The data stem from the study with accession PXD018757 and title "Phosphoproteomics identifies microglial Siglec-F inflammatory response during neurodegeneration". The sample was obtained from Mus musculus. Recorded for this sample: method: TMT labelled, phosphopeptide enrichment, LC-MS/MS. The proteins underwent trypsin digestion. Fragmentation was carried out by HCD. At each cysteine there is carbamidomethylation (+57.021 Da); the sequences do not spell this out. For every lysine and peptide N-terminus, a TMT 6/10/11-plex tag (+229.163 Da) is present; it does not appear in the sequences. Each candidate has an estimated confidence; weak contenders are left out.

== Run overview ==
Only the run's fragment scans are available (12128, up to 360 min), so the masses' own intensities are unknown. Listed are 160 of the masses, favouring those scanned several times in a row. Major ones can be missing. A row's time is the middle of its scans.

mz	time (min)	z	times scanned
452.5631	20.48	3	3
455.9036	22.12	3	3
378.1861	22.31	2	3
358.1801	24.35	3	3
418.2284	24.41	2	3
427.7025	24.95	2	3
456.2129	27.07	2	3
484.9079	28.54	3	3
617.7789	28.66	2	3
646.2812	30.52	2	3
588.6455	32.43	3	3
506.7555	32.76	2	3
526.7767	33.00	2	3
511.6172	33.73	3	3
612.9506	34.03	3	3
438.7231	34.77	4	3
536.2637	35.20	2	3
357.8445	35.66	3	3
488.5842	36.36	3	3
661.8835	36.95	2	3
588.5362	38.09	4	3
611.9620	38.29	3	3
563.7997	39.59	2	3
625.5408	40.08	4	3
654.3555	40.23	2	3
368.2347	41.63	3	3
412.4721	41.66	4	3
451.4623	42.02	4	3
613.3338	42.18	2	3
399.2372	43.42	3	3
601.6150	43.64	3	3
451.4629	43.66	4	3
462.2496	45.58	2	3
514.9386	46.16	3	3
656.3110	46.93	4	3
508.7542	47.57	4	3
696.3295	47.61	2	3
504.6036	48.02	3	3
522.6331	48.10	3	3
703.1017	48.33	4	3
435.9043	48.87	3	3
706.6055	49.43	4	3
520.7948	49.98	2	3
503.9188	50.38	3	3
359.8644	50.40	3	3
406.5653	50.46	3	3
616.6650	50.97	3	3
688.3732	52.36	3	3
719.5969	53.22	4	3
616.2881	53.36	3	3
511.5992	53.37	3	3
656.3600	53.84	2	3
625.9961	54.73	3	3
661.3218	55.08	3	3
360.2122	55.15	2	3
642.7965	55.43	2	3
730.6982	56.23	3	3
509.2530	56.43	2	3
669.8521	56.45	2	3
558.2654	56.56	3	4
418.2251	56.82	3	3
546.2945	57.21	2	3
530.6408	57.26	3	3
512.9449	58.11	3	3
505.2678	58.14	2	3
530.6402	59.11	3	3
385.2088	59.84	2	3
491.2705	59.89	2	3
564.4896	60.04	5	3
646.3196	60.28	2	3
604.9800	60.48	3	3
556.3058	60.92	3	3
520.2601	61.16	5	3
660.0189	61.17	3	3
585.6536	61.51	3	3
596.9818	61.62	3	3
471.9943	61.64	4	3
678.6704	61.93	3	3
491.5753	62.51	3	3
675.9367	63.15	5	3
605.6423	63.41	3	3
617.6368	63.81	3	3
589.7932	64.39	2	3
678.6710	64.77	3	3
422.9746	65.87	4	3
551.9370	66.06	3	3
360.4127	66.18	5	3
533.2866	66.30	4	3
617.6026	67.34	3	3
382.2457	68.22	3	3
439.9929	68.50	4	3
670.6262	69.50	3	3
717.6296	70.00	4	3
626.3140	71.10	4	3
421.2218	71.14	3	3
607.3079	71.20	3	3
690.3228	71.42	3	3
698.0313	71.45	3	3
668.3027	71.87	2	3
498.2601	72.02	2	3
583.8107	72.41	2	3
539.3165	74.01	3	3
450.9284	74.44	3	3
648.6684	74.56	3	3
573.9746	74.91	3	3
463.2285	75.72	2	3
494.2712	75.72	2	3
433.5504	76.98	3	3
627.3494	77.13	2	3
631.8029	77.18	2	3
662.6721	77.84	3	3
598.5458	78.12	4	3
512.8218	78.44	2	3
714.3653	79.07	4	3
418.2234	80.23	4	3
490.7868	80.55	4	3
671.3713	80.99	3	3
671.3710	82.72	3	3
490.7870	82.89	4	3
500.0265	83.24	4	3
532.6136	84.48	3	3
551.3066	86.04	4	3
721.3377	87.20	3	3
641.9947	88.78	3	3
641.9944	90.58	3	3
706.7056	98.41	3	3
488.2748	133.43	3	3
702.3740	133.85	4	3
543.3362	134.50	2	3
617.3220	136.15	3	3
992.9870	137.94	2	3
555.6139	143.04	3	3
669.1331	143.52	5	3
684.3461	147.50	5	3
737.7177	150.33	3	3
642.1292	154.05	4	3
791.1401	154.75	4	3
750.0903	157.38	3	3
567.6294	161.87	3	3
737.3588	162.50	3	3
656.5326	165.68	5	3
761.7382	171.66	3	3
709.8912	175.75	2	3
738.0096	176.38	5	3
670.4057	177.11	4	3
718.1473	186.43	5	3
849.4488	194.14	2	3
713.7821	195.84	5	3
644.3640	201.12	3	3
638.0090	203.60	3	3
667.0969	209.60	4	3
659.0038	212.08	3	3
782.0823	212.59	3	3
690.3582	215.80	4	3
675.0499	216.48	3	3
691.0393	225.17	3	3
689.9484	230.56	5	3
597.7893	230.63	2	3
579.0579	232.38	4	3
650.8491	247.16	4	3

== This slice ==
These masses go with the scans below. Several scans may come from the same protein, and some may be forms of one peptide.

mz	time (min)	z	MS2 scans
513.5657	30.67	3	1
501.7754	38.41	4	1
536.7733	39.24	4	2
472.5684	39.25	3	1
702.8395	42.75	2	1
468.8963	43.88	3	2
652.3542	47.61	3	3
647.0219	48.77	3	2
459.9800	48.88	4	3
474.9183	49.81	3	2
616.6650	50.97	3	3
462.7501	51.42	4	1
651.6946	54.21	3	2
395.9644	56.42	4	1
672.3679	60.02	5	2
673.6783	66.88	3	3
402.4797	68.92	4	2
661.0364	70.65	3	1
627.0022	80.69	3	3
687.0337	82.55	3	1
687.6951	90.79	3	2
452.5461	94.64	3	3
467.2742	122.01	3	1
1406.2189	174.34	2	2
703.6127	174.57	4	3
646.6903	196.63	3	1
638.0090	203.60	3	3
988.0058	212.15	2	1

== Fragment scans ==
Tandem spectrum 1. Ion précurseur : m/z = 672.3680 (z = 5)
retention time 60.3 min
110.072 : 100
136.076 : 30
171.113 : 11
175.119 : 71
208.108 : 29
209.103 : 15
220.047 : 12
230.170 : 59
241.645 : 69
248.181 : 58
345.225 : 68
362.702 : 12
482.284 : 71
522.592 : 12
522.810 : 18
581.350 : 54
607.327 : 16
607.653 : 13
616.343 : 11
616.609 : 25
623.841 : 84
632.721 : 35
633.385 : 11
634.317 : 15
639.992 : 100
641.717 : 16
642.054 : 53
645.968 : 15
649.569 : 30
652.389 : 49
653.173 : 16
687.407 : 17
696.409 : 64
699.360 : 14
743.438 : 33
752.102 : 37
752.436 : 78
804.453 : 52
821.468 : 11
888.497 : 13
Ions assigned:
110.07 imm(H)
136.08 imm(Y)
175.12 y1
230.17 intact tag
241.65 y4(2+)
345.23 y3
362.70 b5(2+)
482.28 y4
581.35 y5
633.39 b8(2+)
641.72 b14(3+)
652.39 y6
Likeliest peptide: AHSAQIAKPIRPGHY[Phospho]PASSPTAVHAVR, outside chance, 35% / AHS[Phospho]AQIAKPIRPGHYPASSPTAVHAVR, outside chance, 15% / AHSAQIAKPIRPGHYPASS[Phospho]PTAVHAVR, outside chance, 15% / AHSAQIAKPIRPGHYPASSPT[Phospho]AVHAVR, outside chance, 15%
These differ only in where the modification sits.
Protein: Kinesin heavy chain isoform 5C (Kif5c, P28738), if the peptide is right

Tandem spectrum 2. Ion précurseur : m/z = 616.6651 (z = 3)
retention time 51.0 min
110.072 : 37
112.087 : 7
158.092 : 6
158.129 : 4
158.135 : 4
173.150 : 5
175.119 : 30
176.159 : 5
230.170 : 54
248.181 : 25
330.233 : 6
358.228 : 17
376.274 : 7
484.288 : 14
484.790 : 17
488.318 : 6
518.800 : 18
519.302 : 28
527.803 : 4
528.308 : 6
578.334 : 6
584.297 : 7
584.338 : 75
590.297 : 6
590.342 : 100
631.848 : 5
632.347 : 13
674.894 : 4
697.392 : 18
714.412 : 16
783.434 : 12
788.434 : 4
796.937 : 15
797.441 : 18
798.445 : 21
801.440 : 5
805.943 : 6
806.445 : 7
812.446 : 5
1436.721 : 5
Ions assigned:
110.07 imm(H)
112.09 imm(R-NH3)
158.09 y1-NH3
175.12 y1
230.17 intact tag
330.23 a1
358.23 b1
484.29 b4(2+)
484.79 b4(2+) isotope
488.32 y4
518.80 b5-H3PO4(2+)
631.85 b7-H3PO4(2+)
697.39 y6-NH3
714.41 y6
783.43 y7-H3PO4
Likeliest peptide: QHKDS[Phospho]PEILSR, secure, 99%
Protein: Alsin (Als2, Q920R0)

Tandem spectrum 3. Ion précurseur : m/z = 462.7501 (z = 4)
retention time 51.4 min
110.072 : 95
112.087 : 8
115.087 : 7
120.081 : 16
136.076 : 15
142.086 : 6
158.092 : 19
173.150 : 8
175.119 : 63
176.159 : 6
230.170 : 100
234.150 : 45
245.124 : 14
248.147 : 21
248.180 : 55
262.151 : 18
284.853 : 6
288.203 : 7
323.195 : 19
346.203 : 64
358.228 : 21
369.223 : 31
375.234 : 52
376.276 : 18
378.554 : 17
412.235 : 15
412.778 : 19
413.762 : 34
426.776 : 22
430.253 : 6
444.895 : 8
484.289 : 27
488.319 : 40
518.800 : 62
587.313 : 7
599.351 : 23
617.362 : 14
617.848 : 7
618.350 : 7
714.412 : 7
The same neutral mass as scan 2, in a different charge state and at about the same time. Recurring here: scan 2's b1, b4(2+), y1, y4 and y6.
Ions assigned:
110.07 imm(H)
112.09 imm(R-NH3)
158.09 y1-NH3
175.12 y1
230.17 intact tag
245.12 y2-NH3
248.15 b2(2+)
262.15 y2
284.85 b3(3+)
323.20 b4(3+)
358.23 b1
375.23 y3
426.78 b3(2+)
484.29 b4(2+)
488.32 y4
518.80 b5-H3PO4(2+)
599.35 y5-H2O
617.36 y5
714.41 y6
Likeliest peptide: QHKDS[Phospho]PEILSR, secure, 99%
Protein: Alsin (Als2, Q920R0)

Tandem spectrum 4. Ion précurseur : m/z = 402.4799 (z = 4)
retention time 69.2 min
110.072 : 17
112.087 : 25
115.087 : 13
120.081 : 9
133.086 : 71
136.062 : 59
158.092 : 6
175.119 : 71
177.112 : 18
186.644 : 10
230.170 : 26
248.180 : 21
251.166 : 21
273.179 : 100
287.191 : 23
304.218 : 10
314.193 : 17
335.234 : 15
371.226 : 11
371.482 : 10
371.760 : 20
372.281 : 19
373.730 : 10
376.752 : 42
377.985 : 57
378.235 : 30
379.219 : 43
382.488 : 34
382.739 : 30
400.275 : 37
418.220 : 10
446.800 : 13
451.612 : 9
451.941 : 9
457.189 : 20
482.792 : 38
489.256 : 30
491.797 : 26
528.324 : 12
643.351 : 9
Ions assigned:
112.09 imm(R-NH3)
158.09 y1-NH3
175.12 y1
230.17 intact tag
273.18 y4(2+)
287.19 b1
314.19 y2-NH3
335.23 b4(2+)
372.28 a2
376.75 b5-H3PO4(2+)
377.99 parent-H3PO4(4+)
378.24 parent-H3PO4(4+) isotope
379.22 y6(2+)
400.28 b2
482.79 b7-H3PO4(2+)
528.32 y4-NH3
643.35 y5-NH3
Likeliest peptide: GILRT[Phospho]PDTIRR, secure, 99%
Protein: Clathrin heavy chain 1 (Cltc, Q68FD5)

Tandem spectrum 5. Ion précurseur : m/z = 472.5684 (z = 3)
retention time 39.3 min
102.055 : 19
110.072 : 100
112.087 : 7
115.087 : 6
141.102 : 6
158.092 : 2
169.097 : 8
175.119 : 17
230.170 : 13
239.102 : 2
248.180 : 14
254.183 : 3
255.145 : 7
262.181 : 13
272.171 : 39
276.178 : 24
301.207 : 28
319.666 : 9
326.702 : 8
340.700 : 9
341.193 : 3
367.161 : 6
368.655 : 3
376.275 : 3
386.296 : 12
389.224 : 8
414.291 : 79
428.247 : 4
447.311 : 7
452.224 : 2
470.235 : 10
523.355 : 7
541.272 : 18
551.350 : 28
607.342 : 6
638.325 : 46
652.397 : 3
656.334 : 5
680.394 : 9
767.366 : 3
Ions assigned:
102.06 imm(E)
110.07 imm(H)
112.09 imm(R-NH3)
141.10 int PA-CO
158.09 y1-NH3
169.10 int PA
175.12 y1
230.17 intact tag
255.15 y2-NH3
272.17 y2
276.18 b3(2+)
301.21 b1
319.67 y6-H3PO4(2+)
340.70 b4(2+)
341.19 y3-H3PO4
368.66 y6(2+)
386.30 a2
389.22 b5(2+)
414.29 b2
470.24 y4-H3PO4
523.36 a3
541.27 y5-H3PO4
551.35 b3
638.33 y6-H3PO4
652.40 a4
680.39 b4
767.37 y7-H3PO4
Likeliest peptide: AIHEPAES[Phospho]PR, secure, 99%
Protein: Protein ZNF365 (Znf365, Q8BG89)

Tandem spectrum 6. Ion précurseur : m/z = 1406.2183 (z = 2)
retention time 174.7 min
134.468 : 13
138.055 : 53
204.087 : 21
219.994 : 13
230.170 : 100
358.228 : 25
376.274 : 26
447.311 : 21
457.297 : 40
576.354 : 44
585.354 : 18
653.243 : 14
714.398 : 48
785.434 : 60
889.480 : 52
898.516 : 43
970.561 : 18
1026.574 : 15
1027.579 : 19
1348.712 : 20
Ions assigned:
230.17 intact tag
358.23 b1
376.27 y1
447.31 y2
457.30 b2
576.35 y3
585.35 b3
714.40 b4
785.43 b5
889.48 y6
898.52 b6
1026.57 b8
1027.58 b8 isotope
Likeliest peptide: QVQEAIAGISSAAQATS[Phospho]PTDEAK, favoured, 70% / QVQEAIAGIS[Phospho]SAAQATSPTDEAK, outside chance, 10% / QVQEAIAGISS[Phospho]AAQATSPTDEAK, outside chance, 10% / QVQEAIAGISSAAQAT[Phospho]SPTDEAK, outside chance, 5%
These differ only in where the modification sits.
Protein: Catenin alpha-2 (Ctnna2, Q61301)

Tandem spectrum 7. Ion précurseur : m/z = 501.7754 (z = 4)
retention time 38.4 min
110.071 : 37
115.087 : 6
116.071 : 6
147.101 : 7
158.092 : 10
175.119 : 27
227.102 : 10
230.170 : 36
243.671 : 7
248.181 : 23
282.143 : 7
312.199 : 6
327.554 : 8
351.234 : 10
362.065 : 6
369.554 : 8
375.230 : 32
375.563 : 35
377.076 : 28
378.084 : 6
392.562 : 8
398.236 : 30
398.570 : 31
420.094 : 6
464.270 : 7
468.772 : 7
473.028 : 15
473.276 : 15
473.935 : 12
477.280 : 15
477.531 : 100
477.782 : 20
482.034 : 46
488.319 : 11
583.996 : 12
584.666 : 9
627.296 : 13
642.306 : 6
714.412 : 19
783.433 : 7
Against scan 2, the neutral mass is about 156.10 Da heavier. The peaks in common include scan 2's y1, y4 and y6.
Ions assigned:
110.07 imm(H)
158.09 y1-NH3
175.12 y1
230.17 intact tag
375.23 y3
477.28 parent-H3PO4(4+)
488.32 y4
714.41 y6
783.43 y7-H3PO4
Likeliest peptide: RQHKDS[Phospho]PEILSR, probable, 90%
Protein: Alsin (Als2, Q920R0)

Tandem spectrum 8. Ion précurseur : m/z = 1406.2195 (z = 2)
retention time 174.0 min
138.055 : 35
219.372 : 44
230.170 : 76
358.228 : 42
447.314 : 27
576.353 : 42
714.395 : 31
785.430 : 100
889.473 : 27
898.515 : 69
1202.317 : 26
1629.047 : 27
Ions assigned:
230.17 intact tag
358.23 b1
447.31 y2
576.35 y3
714.40 b4
785.43 b5
889.47 y6
898.52 b6
Likeliest peptide: QVQEAIAGISSAAQATS[Phospho]PTDEAK, uncertain, 50% / QVQEAIAGISS[Phospho]AAQATSPTDEAK, outside chance, 15% / QVQEAIAGIS[Phospho]SAAQATSPTDEAK, outside chance, 10% / QVQEAIAGISSAAQAT[Phospho]SPTDEAK, outside chance, 10%
These differ only in where the modification sits.
Protein: Catenin alpha-2 (Ctnna2, Q61301)

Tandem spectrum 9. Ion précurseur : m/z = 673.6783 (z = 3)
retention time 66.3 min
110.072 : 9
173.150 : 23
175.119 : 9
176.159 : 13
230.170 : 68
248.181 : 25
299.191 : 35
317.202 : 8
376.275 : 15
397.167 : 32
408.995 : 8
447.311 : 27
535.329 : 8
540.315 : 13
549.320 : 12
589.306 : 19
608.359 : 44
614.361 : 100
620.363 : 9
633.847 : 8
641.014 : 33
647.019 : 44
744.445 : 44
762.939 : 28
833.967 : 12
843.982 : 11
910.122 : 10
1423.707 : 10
Ions assigned:
230.17 intact tag
376.28 y1
397.17 b1
447.31 y2
589.31 b7-H3PO4(2+)
641.01 parent-H3PO4(3+)
744.45 y5
762.94 y11-H3PO4(2+)
Likeliest peptide: S[Phospho]PGEAKS[Phospho]PAEAK, probable, 90%
Protein: Neurofilament heavy polypeptide (Nefh, P19246)

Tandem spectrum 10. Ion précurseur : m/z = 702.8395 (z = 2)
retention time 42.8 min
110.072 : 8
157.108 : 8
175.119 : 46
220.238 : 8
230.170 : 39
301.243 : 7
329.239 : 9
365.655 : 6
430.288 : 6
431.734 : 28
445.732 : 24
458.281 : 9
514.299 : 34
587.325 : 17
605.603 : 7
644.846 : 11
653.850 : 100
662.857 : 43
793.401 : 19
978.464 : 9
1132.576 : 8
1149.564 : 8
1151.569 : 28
Ions assigned:
110.07 imm(H)
157.11 y1-H2O
175.12 y1
230.17 intact tag
301.24 a1
329.24 b1
430.29 a2
445.73 b6-H3PO4(2+)
458.28 b2
514.30 y4
587.33 b3
653.85 parent-H3PO4(2+)
793.40 b5-H3PO4
978.46 y8-H3PO4
1132.58 b8-H3PO4
Likeliest peptide: VEEHS[Phospho]PLER, secure, 99%
Protein: Voltage-dependent L-type calcium channel subunit beta-3 (Cacnb3, P54285)

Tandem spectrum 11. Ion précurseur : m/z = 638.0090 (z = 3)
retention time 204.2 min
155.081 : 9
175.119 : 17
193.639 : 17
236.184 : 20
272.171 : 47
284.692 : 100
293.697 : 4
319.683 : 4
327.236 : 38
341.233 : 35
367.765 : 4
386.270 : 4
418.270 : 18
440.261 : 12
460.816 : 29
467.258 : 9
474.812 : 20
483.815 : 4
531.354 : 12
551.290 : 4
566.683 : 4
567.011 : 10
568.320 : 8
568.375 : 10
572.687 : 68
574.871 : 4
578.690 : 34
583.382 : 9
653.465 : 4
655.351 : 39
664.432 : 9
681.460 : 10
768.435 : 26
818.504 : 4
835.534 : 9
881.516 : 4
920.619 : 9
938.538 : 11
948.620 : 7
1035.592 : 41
Ions assigned:
155.08 int PG
175.12 y1
193.64 b1(2+)
272.17 y2
284.69 b3-H3PO4(2+)
341.23 b4-H3PO4(2+)
386.27 b1
418.27 b6-H3PO4(2+)
440.26 y4-H3PO4
467.26 b6(2+)
474.81 b7-H3PO4(2+)
531.35 b8-H3PO4(2+)
568.32 y5-H3PO4
568.38 b3-H3PO4
574.87 b9-H3PO4(2+)
655.35 y6-H3PO4
681.46 b4-H3PO4
768.44 y7-H3PO4
835.53 b6-H3PO4
881.52 y8-H3PO4
938.54 y9-H3PO4
948.62 b7-H3PO4
1035.59 y10-H3PO4
Likeliest peptide: RLS[Phospho]LPGLLSQVS[Phospho]PR, secure, 99%
Protein: Alsin (Als2, Q920R0)

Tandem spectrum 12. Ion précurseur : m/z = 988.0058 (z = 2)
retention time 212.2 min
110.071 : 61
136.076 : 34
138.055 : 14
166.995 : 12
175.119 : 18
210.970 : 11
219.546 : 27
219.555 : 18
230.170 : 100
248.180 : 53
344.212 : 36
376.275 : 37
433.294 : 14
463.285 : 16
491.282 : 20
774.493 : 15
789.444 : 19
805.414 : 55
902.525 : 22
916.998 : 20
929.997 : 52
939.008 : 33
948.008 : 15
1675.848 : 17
Ions assigned:
136.08 imm(Y)
175.12 y1
230.17 intact tag
344.21 b1
463.29 a2
491.28 b2
789.44 b5
805.41 y6
902.53 b6
939.01 parent-H3PO4(2+)
Likeliest peptide: NFLNALTS[Phospho]PIEYQR, probable, 85% / NFLNALT[Phospho]SPIEYQR, outside chance, 5%
These differ only in where the modification sits.
Protein: Triple functional domain protein (Trio, Q0KL02)

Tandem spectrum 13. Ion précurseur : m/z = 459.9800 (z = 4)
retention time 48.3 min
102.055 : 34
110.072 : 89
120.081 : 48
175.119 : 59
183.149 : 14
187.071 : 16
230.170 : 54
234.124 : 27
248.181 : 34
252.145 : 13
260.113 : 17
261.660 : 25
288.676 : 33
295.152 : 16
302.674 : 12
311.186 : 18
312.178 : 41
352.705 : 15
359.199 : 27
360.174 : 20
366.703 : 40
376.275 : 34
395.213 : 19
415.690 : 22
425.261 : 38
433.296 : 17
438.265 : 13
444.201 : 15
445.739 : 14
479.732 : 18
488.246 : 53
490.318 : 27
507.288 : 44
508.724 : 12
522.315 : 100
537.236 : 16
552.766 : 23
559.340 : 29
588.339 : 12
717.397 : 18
Ions assigned:
102.06 imm(E)
110.07 imm(H)
175.12 y1
187.07 int GE
230.17 intact tag
261.66 y4(2+)
295.15 y2-NH3
302.67 b4-H3PO4(2+)
312.18 y2
366.70 b5-H3PO4(2+)
395.21 b6-H3PO4(2+)
415.69 b5(2+)
425.26 y3
438.27 b2
444.20 b6(2+)
488.25 b8-H3PO4(2+)
507.29 b3-H3PO4
508.72 b7(2+)
522.32 y4
537.24 b8(2+)
552.77 b9-H3PO4(2+)
Likeliest peptide: AHS[Phospho]PQGEGEIPLHR, secure, 99%
Protein: SH3 and multiple ankyrin repeat domains protein 3 (Shank3, Q4ACU6)

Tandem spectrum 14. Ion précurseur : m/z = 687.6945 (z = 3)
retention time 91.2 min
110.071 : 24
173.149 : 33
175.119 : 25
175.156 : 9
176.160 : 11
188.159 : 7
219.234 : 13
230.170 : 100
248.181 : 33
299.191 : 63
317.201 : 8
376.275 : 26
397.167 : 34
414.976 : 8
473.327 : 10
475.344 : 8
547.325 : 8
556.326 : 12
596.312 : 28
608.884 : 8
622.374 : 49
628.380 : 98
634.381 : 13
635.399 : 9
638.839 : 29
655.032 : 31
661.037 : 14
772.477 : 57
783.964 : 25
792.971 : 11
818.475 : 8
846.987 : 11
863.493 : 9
Ions assigned:
230.17 intact tag
376.28 y1
397.17 b1
475.34 y2
596.31 b7-H3PO4(2+)
635.40 y8-H3PO4(2+)
655.03 parent-H3PO4(3+)
772.48 y5
783.96 y11-H3PO4(2+)
Likeliest peptide: S[Phospho]PAEAKS[Phospho]PAEVK, probable, 90%
Protein: Neurofilament heavy polypeptide (Nefh, P19246)

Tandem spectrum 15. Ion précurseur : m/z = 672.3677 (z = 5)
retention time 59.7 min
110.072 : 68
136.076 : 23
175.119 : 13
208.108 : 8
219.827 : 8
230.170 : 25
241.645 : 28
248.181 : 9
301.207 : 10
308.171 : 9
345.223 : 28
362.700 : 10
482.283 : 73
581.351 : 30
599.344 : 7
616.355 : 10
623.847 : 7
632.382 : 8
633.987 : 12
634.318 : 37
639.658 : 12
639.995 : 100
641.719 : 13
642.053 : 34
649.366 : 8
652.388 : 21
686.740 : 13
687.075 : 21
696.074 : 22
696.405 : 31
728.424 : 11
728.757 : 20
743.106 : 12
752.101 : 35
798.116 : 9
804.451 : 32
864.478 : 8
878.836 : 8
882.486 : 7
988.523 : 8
Ions assigned:
110.07 imm(H)
136.08 imm(Y)
175.12 y1
230.17 intact tag
241.65 y4(2+)
301.21 b1
308.17 int AVH
345.22 y3
362.70 b5(2+)
482.28 y4
581.35 y5
641.72 b14(3+)
652.39 y6
696.07 b15(3+)
696.41 b15(3+) isotope
728.42 b16(3+)
728.76 b16(3+) isotope
752.10 b17(3+)
Likeliest peptide: AHSAQIAKPIRPGHYPASS[Phospho]PTAVHAVR, outside chance, 30% / AHSAQIAKPIRPGHY[Phospho]PASSPTAVHAVR, outside chance, 25% / AHSAQIAKPIRPGHYPASSPT[Phospho]AVHAVR, outside chance, 15% / AHSAQIAKPIRPGHYPAS[Phospho]SPTAVHAVR, outside chance, 10%
These differ only in where the modification sits.
Protein: Kinesin heavy chain isoform 5C (Kif5c, P28738), if the peptide is right

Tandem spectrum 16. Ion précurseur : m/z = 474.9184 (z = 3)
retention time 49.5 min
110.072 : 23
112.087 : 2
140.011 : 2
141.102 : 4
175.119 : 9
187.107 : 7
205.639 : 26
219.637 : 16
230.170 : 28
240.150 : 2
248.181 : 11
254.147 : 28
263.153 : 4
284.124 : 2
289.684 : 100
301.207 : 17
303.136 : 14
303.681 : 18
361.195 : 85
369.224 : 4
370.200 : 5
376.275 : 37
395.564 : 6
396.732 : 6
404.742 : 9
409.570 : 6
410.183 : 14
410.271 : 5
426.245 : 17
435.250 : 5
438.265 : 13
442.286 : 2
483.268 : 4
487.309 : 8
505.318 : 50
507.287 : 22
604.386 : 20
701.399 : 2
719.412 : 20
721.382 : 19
Ions assigned:
110.07 imm(H)
219.64 b2(2+)
230.17 intact tag
254.15 b3-H3PO4(2+)
301.21 b1
303.14 b3(2+)
303.68 b4-H3PO4(2+)
361.20 b5-H3PO4(2+)
376.28 y1
410.18 b5(2+)
410.27 a2
438.27 b2
487.31 y2-H2O
505.32 y2
507.29 b3-H3PO4
604.39 y3
701.40 y4-H2O
719.41 y4
721.38 b5-H3PO4
Likeliest peptide: AHS[Phospho]VDVEK, secure, 99%
Protein: Centriole, cilia and spindle-associated protein (Ccsap, Q8QZT2)

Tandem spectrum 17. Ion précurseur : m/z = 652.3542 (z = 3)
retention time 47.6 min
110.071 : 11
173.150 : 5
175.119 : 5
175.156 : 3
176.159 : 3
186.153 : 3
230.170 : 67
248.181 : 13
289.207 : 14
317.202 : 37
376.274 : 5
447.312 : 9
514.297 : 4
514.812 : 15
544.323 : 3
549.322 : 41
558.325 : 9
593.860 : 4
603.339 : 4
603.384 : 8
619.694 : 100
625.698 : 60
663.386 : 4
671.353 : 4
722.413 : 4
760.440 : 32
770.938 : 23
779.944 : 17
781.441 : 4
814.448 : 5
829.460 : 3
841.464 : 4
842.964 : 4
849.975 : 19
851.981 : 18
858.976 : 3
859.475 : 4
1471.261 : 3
Ions assigned:
230.17 intact tag
289.21 a1
317.20 b1
376.27 y1
447.31 y2
514.81 b6(2+)
549.32 b7-H3PO4(2+)
593.86 y7-H3PO4(2+)
619.69 parent-H3PO4(3+)
663.39 y4
671.35 b5
722.41 y10-H3PO4(2+)
760.44 y5
770.94 y11-H3PO4(2+)
829.46 y6-H3PO4
Likeliest peptide: SPGEAKS[Phospho]PSEAK, secure, 99%
Protein: Neurofilament heavy polypeptide (Nefh, P19246)

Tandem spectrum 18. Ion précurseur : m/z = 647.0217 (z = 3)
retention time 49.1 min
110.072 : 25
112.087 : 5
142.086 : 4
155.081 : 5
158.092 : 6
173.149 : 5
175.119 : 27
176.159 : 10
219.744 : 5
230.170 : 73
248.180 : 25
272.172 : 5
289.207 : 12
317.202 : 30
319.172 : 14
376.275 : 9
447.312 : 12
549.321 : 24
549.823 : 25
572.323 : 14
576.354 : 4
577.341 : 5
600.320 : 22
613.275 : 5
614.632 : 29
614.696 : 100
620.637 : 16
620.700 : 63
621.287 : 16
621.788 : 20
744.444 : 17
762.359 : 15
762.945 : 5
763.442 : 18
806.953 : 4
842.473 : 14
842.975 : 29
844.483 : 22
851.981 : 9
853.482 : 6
Against scan 9, this peptide measures about 79.97 Da lighter. Recurring here: scan 9's y1, y2 and y5. Moved by the same mass: scan 9's b1 to 317.20.
Ions assigned:
230.17 intact tag
289.21 a1
317.20 b1
376.28 y1
447.31 y2
549.32 b7-H3PO4(2+)
549.82 b7-H3PO4(2+) isotope
572.32 a4
576.35 y3
600.32 b4
744.44 y5
762.95 y11-H3PO4(2+)
Likeliest peptide: SPGEAKS[Phospho]PAEAK, secure, 99%
Protein: Neurofilament heavy polypeptide (Nefh, P19246)

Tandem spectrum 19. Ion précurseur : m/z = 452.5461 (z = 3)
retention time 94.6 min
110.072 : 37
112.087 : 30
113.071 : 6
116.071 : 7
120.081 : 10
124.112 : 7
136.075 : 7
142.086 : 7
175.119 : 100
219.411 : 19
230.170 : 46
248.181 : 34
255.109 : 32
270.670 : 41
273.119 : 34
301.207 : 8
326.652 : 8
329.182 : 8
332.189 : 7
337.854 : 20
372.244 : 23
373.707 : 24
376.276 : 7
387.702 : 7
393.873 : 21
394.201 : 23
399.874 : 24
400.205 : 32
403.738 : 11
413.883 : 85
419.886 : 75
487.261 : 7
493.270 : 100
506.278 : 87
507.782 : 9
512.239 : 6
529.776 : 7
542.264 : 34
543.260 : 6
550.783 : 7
Ions assigned: no ion series assigned
Likeliest peptide: not identified

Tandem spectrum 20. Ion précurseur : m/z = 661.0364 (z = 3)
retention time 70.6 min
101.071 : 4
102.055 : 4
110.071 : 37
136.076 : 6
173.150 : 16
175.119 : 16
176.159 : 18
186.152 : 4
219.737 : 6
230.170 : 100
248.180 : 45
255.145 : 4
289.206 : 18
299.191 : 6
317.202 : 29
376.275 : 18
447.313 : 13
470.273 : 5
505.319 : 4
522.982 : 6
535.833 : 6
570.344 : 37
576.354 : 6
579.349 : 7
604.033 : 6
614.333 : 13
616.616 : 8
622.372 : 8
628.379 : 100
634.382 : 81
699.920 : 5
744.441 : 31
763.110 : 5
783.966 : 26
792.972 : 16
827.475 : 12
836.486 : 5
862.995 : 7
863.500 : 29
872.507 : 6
Ions assigned:
102.06 imm(E)
230.17 intact tag
289.21 a1
317.20 b1
376.28 y1
447.31 y2
535.83 b6(2+)
570.34 b7-H3PO4(2+)
576.35 y3
614.33 b4
628.38 parent-H3PO4(3+)
699.92 y9-H3PO4(2+)
744.44 y5
783.97 y11-H3PO4(2+)
Likeliest peptide: SPAEVKS[Phospho]PAEAK, secure, 99%
Protein: Neurofilament heavy polypeptide (Nefh, P19246)

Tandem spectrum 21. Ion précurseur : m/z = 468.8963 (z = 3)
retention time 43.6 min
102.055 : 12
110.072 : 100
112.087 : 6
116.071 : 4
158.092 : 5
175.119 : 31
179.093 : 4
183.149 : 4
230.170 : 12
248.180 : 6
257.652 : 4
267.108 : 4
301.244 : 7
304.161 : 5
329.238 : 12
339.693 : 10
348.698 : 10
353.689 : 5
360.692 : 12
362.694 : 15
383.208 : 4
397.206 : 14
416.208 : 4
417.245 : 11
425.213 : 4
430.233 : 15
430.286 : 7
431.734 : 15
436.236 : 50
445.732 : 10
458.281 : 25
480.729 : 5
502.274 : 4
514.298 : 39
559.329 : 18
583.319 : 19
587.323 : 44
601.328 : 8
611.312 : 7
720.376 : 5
Same neutral mass as scan 10, in a different charge state. Shared peaks include scan 10's b1, b2, b3, y1 and y4.
Ions assigned:
102.06 imm(E)
110.07 imm(H)
112.09 imm(R-NH3)
158.09 y1-NH3
175.12 y1
230.17 intact tag
257.65 y4(2+)
267.11 int EH
301.24 a1
304.16 y2
329.24 b1
353.69 b4-H2O(2+)
360.69 y6-H3PO4(2+)
362.69 b4(2+)
397.21 b5-H3PO4(2+)
417.25 y3
425.21 y7-H3PO4(2+)
430.29 a2
436.24 parent-H3PO4(3+)
445.73 b6-H3PO4(2+)
458.28 b2
502.27 b7-H3PO4(2+)
514.30 y4
559.33 a3
583.32 y5-H3PO4
587.32 b3
720.38 y6-H3PO4
Likeliest peptide: VEEHS[Phospho]PLER, secure, 99%
Protein: Voltage-dependent L-type calcium channel subunit beta-3 (Cacnb3, P54285)

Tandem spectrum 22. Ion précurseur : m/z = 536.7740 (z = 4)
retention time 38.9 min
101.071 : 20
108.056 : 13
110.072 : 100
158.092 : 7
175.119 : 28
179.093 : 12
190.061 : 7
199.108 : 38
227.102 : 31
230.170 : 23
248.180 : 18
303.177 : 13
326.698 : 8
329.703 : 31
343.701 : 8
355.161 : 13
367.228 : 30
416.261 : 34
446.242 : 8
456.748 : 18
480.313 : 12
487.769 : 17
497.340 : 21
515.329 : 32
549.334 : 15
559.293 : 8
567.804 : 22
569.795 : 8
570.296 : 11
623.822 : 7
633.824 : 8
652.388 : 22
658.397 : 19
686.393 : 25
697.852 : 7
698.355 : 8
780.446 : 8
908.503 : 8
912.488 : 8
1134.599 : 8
Ions assigned:
101.07 imm(Q)
110.07 imm(H)
158.09 y1-NH3
175.12 y1
199.11 int PE-CO
227.10 int PE
230.17 intact tag
303.18 y2
326.70 y5(2+)
343.70 b4-H3PO4(2+)
355.16 int PEQ
367.23 b1
416.26 y3
446.24 y7-NH3(2+)
456.75 b6-H3PO4(2+)
480.31 b2
515.33 y4
549.33 b3-H3PO4
559.29 y9-NH3(2+)
567.80 y9(2+)
569.80 b8-H3PO4(2+)
570.30 b8-H3PO4(2+) isotope
633.82 b9-H3PO4(2+)
652.39 y5
686.39 b4-H3PO4
697.85 b10-H3PO4(2+)
698.36 b10-H3PO4(2+) isotope
780.45 y6
908.50 y7
912.49 b6-H3PO4
1134.60 y9
Likeliest peptide: HLS[Phospho]HPEPEQQHVIQR, probable, 90%
Protein: Apoptotic chromatin condensation inducer in the nucleus (Acin1, Q9JIX8)

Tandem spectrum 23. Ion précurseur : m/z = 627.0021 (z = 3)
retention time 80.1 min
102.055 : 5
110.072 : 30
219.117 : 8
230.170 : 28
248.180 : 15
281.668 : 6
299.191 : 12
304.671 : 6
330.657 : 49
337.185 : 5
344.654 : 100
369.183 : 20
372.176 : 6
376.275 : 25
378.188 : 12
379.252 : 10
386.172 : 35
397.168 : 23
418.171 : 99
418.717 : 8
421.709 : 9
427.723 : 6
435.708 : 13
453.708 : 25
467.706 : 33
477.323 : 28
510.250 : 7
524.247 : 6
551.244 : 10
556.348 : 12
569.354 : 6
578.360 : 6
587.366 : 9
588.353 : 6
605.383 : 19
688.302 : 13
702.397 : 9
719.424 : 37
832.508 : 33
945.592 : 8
Ions assigned:
110.07 imm(H)
230.17 intact tag
344.65 b4(2+)
369.18 b5-H3PO4(2+)
376.28 y1
397.17 b1
418.17 b5(2+)
418.72 b6-H3PO4(2+)
467.71 b6(2+)
477.32 y2
524.25 b7(2+)
551.24 b3
587.37 y3-H2O
588.35 y3-NH3
605.38 y3
688.30 b4
702.40 y4-NH3
719.42 y4
832.51 y5
945.59 y6
Likeliest peptide: S[Phospho]PGHM[Oxidation]VILNQTK, secure, 99%
Protein: SAFB-like transcription modulator (Sltm, Q8CH25)

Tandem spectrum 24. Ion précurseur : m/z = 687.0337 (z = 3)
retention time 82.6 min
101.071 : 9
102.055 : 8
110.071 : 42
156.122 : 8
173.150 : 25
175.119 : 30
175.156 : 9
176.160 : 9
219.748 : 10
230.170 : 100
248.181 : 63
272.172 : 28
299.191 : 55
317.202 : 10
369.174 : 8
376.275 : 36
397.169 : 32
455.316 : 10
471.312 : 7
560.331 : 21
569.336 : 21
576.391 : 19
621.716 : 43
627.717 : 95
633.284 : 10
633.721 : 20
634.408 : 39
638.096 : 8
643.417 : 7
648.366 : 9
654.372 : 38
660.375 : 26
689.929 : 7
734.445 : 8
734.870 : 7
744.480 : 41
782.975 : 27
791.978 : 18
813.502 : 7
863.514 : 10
Ions assigned:
102.06 imm(E)
230.17 intact tag
369.17 a1
376.28 y1
397.17 b1
576.39 y3
634.41 y8-H3PO4(2+)
654.37 parent-H3PO4(3+)
734.45 y10-H3PO4(2+)
744.48 y5
782.98 y11-H3PO4(2+)
813.50 y6-H3PO4
Likeliest peptide: S[Phospho]PAEPKS[Phospho]PATVK, secure, 99%
Protein: Neurofilament heavy polypeptide (Nefh, P19246)

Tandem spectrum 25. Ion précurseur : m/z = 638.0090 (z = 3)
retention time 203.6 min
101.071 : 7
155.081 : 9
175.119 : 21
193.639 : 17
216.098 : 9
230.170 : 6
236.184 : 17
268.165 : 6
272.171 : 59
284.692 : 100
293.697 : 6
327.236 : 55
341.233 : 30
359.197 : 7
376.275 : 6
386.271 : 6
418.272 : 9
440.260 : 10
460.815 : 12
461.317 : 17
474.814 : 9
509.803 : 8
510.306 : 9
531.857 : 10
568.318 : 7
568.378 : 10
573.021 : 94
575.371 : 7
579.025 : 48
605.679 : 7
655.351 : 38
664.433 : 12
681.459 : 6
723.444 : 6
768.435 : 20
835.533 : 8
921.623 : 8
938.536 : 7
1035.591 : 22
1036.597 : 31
The same precursor as scan 11. Shared peaks include that scan's b1, b1(2+), y1 and y2.
Ions assigned:
101.07 imm(Q)
155.08 int PG
175.12 y1
193.64 b1(2+)
216.10 int SQ
230.17 intact tag
268.17 int LPG
272.17 y2
284.69 b3-H3PO4(2+)
341.23 b4-H3PO4(2+)
386.27 b1
418.27 b6-H3PO4(2+)
440.26 y4-H3PO4
474.81 b7-H3PO4(2+)
568.32 y5-H3PO4
568.38 b3-H3PO4
655.35 y6-H3PO4
681.46 b4-H3PO4
768.44 y7-H3PO4
835.53 b6-H3PO4
938.54 y9-H3PO4
1035.59 y10-H3PO4
Likeliest peptide: RLS[Phospho]LPGLLSQVS[Phospho]PR, secure, 98%
Protein: Alsin (Als2, Q920R0)

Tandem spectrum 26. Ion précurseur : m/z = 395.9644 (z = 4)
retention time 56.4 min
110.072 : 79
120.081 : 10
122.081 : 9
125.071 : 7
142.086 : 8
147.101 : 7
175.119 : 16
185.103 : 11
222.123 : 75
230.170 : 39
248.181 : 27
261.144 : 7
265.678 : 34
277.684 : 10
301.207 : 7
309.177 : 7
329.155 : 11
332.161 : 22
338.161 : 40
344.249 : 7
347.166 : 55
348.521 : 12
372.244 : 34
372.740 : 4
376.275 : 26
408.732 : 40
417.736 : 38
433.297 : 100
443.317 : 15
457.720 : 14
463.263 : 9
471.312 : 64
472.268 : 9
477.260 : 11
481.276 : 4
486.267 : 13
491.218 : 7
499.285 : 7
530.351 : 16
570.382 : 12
Ions assigned:
110.07 imm(H)
120.08 imm(F)
230.17 intact tag
265.68 y3(2+)
277.68 b3-H3PO4(2+)
376.28 y1
408.73 b5-H3PO4(2+)
433.30 y2
457.72 b5(2+)
477.26 b6-H3PO4(2+)
530.35 y3
Likeliest peptide: VRS[Phospho]FDHPGK, secure, 99%
Protein: 4'-phosphopantetheine phosphatase (Pank4, Q80YV4)

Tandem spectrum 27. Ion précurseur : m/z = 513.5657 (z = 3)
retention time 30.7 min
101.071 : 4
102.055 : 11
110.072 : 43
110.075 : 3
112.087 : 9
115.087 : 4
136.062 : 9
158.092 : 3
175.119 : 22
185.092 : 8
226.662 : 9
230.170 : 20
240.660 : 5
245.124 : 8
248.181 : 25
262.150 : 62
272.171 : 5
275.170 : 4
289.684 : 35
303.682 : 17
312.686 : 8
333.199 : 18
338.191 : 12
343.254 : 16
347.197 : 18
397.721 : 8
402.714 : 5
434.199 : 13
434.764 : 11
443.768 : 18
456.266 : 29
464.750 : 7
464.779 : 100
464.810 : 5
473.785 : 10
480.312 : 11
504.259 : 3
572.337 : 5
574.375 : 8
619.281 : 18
Ions assigned:
101.07 imm(Q)
102.06 imm(E)
110.07 imm(H)
112.09 imm(R-NH3)
158.09 y1-NH3
175.12 y1
230.17 intact tag
240.66 b2(2+)
245.12 y2-NH3
262.15 y2
275.17 b3-H3PO4(2+)
303.68 b4-H3PO4(2+)
343.25 b1
347.20 b5-H3PO4(2+)
434.20 y4
480.31 b2
504.26 b8-H3PO4(2+)
619.28 y6
Likeliest peptide: LHS[Phospho]GSEGQGDSR, favoured, 80% / LHSGS[Phospho]EGQGDSR, outside chance, 20%
These differ only in where the modification sits.
Protein: Rap1 GTPase-activating protein 2 (Rap1gap2, Q5SVL6)

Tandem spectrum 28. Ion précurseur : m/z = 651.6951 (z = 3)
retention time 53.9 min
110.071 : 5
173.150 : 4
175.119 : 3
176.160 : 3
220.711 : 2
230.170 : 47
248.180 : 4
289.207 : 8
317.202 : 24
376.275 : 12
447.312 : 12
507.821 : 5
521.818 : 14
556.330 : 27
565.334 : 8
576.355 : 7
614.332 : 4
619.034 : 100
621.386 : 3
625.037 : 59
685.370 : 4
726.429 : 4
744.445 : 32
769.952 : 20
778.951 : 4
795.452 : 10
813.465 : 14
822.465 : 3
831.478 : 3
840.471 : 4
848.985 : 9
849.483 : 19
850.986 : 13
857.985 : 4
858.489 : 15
Ions assigned:
230.17 intact tag
289.21 a1
317.20 b1
376.28 y1
447.31 y2
521.82 b6(2+)
556.33 b7-H3PO4(2+)
576.36 y3
614.33 b4
619.03 parent-H3PO4(3+)
621.39 y8-H3PO4(2+)
685.37 b5
726.43 y5-H2O
744.45 y5
769.95 y11-H3PO4(2+)
813.47 y6-H3PO4
Likeliest peptide: SPAEAKS[Phospho]PAEAK, secure, 99%
Protein: Neurofilament heavy polypeptide (Nefh, P19246)

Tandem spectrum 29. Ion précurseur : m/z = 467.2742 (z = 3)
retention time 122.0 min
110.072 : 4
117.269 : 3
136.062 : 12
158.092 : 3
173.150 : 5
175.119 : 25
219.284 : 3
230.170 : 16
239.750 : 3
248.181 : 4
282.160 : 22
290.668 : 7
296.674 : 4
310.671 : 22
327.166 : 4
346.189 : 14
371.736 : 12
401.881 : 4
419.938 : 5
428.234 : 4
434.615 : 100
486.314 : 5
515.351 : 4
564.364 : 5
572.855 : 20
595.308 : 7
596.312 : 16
Ions assigned: no ion series assigned
Likeliest peptide: no confident match

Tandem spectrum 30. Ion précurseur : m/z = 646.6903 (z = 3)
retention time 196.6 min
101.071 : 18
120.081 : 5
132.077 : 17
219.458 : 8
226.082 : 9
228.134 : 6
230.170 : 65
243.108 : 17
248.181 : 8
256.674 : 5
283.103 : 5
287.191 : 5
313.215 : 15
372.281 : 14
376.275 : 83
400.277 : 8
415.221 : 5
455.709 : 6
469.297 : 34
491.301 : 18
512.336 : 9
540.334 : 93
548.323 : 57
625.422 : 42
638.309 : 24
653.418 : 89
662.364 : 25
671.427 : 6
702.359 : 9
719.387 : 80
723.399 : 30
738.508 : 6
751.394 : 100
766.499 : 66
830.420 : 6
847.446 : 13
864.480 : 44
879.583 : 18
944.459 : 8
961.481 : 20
Ions assigned:
101.07 imm(Q)
228.13 int LN
230.17 intact tag
243.11 int NQ
287.19 b1
372.28 a2
376.28 y1
400.28 b2
415.22 y6-H2O(2+)
469.30 b3-H3PO4
491.30 y2
540.33 b4-H3PO4
548.32 y3
638.31 b4
653.42 b5-H3PO4
662.36 y4
702.36 y5-NH3
719.39 y5
723.40 a5
751.39 b5
766.50 b6-H3PO4
830.42 y6-NH3
847.45 y6
864.48 b6
879.58 b7-H3PO4
944.46 y7-NH3
961.48 y7
Likeliest peptide: GIS[Phospho]ALLLNQGNGDK, secure, 99%
Protein: Sodium/calcium exchanger 2 (Slc8a2, Q8K596)

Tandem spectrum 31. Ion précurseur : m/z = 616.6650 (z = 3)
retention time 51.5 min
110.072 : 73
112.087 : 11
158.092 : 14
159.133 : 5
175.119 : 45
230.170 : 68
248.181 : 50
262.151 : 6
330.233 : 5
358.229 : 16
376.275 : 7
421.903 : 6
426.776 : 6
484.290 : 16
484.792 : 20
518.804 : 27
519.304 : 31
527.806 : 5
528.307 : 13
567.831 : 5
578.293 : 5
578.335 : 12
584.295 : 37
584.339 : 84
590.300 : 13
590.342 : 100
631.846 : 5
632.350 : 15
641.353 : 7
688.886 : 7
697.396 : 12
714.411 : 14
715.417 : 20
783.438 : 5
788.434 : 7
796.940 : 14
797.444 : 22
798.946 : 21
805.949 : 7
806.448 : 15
The same precursor as scan 2. Recurring here: scan 2's b1, b4(2+), y1 and y6.
Ions assigned:
110.07 imm(H)
112.09 imm(R-NH3)
158.09 y1-NH3
175.12 y1
230.17 intact tag
262.15 y2
330.23 a1
358.23 b1
426.78 b3(2+)
484.29 b4(2+)
484.79 b4(2+) isotope
518.80 b5-H3PO4(2+)
519.30 b5-H3PO4(2+) isotope
631.85 b7-H3PO4(2+)
714.41 y6
783.44 y7-H3PO4
Likeliest peptide: QHKDS[Phospho]PEILSR, secure, 99%
Protein: Alsin (Als2, Q920R0)

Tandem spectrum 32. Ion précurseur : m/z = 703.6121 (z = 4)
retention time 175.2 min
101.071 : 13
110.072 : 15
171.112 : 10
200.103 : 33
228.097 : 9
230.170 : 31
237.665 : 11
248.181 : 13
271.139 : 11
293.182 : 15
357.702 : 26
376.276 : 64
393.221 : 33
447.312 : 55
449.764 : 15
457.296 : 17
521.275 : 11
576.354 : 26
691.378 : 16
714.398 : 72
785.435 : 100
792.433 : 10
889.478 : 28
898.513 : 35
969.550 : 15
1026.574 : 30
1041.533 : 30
Ions assigned:
101.07 imm(Q)
171.11 int GI
200.10 int AQ
230.17 intact tag
271.14 int AAQ
376.28 y1
447.31 y2
457.30 b2
576.35 y3
691.38 y4
714.40 b4
785.44 b5
792.43 y5
889.48 y6
898.51 b6
969.55 b7
1026.57 b8
Likeliest peptide: QVQEAIAGISSAAQATS[Phospho]PTDEAK, uncertain, 55% / QVQEAIAGIS[Phospho]SAAQATSPTDEAK, outside chance, 15% / QVQEAIAGISS[Phospho]AAQATSPTDEAK, outside chance, 15% / QVQEAIAGISSAAQAT[Phospho]SPTDEAK, outside chance, 10%
These differ only in where the modification sits.
Protein: Catenin alpha-2 (Ctnna2, Q61301)

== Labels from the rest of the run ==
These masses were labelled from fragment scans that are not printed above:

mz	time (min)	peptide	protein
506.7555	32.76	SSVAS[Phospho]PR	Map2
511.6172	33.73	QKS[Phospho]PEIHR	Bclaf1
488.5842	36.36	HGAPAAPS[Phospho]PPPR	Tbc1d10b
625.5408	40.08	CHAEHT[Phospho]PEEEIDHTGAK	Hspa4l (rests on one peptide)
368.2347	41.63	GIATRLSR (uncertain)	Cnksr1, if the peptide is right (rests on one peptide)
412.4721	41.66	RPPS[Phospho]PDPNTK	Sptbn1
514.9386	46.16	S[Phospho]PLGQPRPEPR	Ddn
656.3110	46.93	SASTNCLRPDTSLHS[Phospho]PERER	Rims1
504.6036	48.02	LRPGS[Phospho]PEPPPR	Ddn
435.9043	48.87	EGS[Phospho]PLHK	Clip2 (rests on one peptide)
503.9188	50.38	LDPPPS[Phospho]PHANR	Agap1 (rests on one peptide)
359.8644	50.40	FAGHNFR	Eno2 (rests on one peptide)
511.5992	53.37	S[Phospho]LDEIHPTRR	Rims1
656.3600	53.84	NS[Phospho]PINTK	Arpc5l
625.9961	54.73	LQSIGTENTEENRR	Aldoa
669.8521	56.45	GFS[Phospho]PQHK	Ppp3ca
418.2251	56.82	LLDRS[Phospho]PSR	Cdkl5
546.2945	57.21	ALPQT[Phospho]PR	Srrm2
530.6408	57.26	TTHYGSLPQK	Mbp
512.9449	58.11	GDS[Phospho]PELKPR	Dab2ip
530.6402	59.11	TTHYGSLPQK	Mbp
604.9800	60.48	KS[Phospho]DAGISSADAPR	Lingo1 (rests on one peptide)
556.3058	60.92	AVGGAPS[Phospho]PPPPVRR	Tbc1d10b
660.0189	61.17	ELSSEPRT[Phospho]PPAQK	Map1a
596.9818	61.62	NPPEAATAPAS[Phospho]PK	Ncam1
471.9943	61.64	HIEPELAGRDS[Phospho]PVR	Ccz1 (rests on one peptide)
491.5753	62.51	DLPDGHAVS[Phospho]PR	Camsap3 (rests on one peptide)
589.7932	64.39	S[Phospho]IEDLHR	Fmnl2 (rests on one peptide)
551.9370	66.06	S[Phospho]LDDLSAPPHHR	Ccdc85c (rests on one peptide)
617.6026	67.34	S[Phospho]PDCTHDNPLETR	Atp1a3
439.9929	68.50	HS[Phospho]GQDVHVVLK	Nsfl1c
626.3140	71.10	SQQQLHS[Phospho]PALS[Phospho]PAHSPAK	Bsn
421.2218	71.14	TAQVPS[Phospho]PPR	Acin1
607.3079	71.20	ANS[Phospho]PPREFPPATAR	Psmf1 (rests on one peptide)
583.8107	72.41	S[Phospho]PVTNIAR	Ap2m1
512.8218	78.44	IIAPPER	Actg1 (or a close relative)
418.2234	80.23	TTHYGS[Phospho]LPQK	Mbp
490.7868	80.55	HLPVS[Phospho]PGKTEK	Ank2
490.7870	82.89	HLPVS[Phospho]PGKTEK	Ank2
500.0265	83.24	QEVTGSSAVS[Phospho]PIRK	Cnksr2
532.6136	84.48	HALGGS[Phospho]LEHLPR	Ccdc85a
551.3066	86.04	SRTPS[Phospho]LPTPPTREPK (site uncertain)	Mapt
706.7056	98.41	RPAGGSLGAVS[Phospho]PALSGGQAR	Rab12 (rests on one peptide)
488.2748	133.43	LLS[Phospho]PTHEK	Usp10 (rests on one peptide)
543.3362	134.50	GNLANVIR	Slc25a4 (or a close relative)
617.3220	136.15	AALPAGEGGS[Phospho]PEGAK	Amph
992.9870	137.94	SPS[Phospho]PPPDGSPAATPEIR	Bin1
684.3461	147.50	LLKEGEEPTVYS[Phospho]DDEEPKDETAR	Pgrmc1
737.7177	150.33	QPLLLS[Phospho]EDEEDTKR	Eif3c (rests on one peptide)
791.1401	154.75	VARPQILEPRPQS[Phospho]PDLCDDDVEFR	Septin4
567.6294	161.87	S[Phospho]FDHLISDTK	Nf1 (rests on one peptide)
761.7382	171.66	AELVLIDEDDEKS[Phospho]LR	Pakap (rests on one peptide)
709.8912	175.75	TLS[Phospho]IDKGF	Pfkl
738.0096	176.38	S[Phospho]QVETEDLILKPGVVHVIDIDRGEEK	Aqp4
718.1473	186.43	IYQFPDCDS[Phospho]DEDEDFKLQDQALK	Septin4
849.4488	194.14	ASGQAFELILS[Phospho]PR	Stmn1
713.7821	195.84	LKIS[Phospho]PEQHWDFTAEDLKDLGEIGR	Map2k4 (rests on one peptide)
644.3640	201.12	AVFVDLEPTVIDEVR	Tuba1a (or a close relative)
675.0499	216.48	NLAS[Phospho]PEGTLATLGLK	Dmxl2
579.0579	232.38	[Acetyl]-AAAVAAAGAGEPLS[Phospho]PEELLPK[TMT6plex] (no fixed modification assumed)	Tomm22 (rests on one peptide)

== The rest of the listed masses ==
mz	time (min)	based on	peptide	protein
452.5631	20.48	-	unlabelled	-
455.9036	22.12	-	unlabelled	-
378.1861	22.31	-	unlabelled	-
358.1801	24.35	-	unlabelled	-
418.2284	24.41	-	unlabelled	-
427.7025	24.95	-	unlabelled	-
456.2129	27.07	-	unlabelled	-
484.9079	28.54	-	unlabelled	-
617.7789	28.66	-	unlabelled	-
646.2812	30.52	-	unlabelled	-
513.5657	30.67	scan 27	LHS[Phospho]GSEGQGDSR (site uncertain)	Rap1gap2
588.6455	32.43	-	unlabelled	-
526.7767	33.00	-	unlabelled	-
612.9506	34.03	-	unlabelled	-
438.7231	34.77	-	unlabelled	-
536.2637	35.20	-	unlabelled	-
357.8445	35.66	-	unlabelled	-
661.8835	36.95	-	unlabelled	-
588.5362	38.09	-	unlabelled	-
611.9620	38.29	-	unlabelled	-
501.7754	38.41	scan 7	RQHKDS[Phospho]PEILSR	Als2
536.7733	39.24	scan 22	HLS[Phospho]HPEPEQQHVIQR	Acin1
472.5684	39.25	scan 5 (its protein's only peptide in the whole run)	AIHEPAES[Phospho]PR	Znf365 (rests on one peptide)
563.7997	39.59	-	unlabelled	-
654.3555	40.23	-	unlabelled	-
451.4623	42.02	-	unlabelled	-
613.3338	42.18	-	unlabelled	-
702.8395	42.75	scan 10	VEEHS[Phospho]PLER	Cacnb3
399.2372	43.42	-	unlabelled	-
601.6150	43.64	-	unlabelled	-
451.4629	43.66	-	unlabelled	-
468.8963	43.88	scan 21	VEEHS[Phospho]PLER	Cacnb3
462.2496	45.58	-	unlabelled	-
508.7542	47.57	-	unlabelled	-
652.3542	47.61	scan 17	SPGEAKS[Phospho]PSEAK	Nefh
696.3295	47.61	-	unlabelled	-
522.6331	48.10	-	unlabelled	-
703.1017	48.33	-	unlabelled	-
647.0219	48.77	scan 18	SPGEAKS[Phospho]PAEAK	Nefh
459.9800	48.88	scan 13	AHS[Phospho]PQGEGEIPLHR	Shank3
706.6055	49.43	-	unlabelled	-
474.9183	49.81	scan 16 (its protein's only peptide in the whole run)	AHS[Phospho]VDVEK	Ccsap (rests on one peptide)
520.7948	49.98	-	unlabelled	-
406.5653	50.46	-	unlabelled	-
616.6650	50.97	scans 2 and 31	QHKDS[Phospho]PEILSR	Als2
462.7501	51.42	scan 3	QHKDS[Phospho]PEILSR	Als2
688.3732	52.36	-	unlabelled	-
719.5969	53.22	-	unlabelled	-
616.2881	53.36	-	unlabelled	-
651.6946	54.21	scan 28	SPAEAKS[Phospho]PAEAK	Nefh
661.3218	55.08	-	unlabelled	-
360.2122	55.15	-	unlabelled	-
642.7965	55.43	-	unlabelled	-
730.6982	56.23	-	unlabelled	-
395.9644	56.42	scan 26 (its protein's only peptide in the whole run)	VRS[Phospho]FDHPGK	Pank4 (rests on one peptide)
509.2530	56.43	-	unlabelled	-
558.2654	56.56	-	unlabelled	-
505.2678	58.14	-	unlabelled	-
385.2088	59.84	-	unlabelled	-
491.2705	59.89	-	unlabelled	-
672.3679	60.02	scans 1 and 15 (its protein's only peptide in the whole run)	AHSAQIAKPIRPGHY[Phospho]PASSPTAVHAVR (only a guess)	Kif5c, if the peptide is right (rests on one peptide)
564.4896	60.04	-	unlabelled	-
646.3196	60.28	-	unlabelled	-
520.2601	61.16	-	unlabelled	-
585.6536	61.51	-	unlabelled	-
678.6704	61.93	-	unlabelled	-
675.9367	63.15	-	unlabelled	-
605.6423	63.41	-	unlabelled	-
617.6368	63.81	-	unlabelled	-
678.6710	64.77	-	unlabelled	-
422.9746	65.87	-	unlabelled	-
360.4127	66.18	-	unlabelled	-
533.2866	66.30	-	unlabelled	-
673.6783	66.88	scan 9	S[Phospho]PGEAKS[Phospho]PAEAK	Nefh
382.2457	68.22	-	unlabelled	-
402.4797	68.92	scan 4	GILRT[Phospho]PDTIRR	Cltc
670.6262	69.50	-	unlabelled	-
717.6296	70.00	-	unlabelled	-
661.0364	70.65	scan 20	SPAEVKS[Phospho]PAEAK	Nefh
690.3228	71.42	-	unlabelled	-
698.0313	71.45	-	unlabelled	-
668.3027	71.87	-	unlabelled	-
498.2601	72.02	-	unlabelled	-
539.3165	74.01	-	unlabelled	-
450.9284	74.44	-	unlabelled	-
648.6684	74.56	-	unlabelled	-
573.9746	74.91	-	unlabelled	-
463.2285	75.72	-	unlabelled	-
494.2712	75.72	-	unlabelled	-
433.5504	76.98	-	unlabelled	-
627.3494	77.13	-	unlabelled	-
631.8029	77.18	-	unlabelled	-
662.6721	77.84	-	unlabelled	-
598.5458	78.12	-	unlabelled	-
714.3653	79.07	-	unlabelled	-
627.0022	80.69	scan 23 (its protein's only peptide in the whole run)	S[Phospho]PGHM[Oxidation]VILNQTK	Sltm (rests on one peptide)
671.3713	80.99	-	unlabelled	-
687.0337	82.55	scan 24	S[Phospho]PAEPKS[Phospho]PATVK	Nefh
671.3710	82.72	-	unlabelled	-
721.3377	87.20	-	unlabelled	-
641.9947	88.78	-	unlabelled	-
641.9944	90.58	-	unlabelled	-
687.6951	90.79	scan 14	S[Phospho]PAEAKS[Phospho]PAEVK	Nefh
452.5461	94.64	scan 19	unlabelled	-
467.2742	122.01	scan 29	unlabelled	-
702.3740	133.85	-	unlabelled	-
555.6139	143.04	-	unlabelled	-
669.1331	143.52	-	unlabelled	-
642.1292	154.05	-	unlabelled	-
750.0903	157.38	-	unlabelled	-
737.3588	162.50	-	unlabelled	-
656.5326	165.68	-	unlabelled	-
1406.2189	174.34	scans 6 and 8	QVQEAIAGISSAAQATS[Phospho]PTDEAK (site uncertain)	Ctnna2
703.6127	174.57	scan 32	QVQEAIAGISSAAQATS[Phospho]PTDEAK (site uncertain)	Ctnna2
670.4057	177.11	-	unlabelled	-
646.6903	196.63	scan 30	GIS[Phospho]ALLLNQGNGDK	Slc8a2
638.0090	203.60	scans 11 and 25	RLS[Phospho]LPGLLSQVS[Phospho]PR	Als2
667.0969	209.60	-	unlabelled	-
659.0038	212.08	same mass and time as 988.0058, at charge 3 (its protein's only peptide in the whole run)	NFLNALTS[Phospho]PIEYQR (site uncertain)	Trio (rests on one peptide)
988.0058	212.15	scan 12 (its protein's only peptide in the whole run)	NFLNALTS[Phospho]PIEYQR (site uncertain)	Trio (rests on one peptide)
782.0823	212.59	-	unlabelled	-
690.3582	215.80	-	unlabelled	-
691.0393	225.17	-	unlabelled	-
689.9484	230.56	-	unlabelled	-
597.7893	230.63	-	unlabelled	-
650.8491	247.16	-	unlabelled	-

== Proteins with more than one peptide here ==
- Scans 2, 3, 7, 11, 25 and 31: 3 peptides of Alsin (Als2, Q920R0). These scans cover residues 475-488 and 1324-1335 of its 1651 residues.
- Scans 9, 14, 17, 18, 20, 24 and 28: 6 peptides of Neurofilament heavy polypeptide (Nefh, P19246). These scans cover residues 529-540, 577-612, 667-678 and 697-708 of its 1090 residues.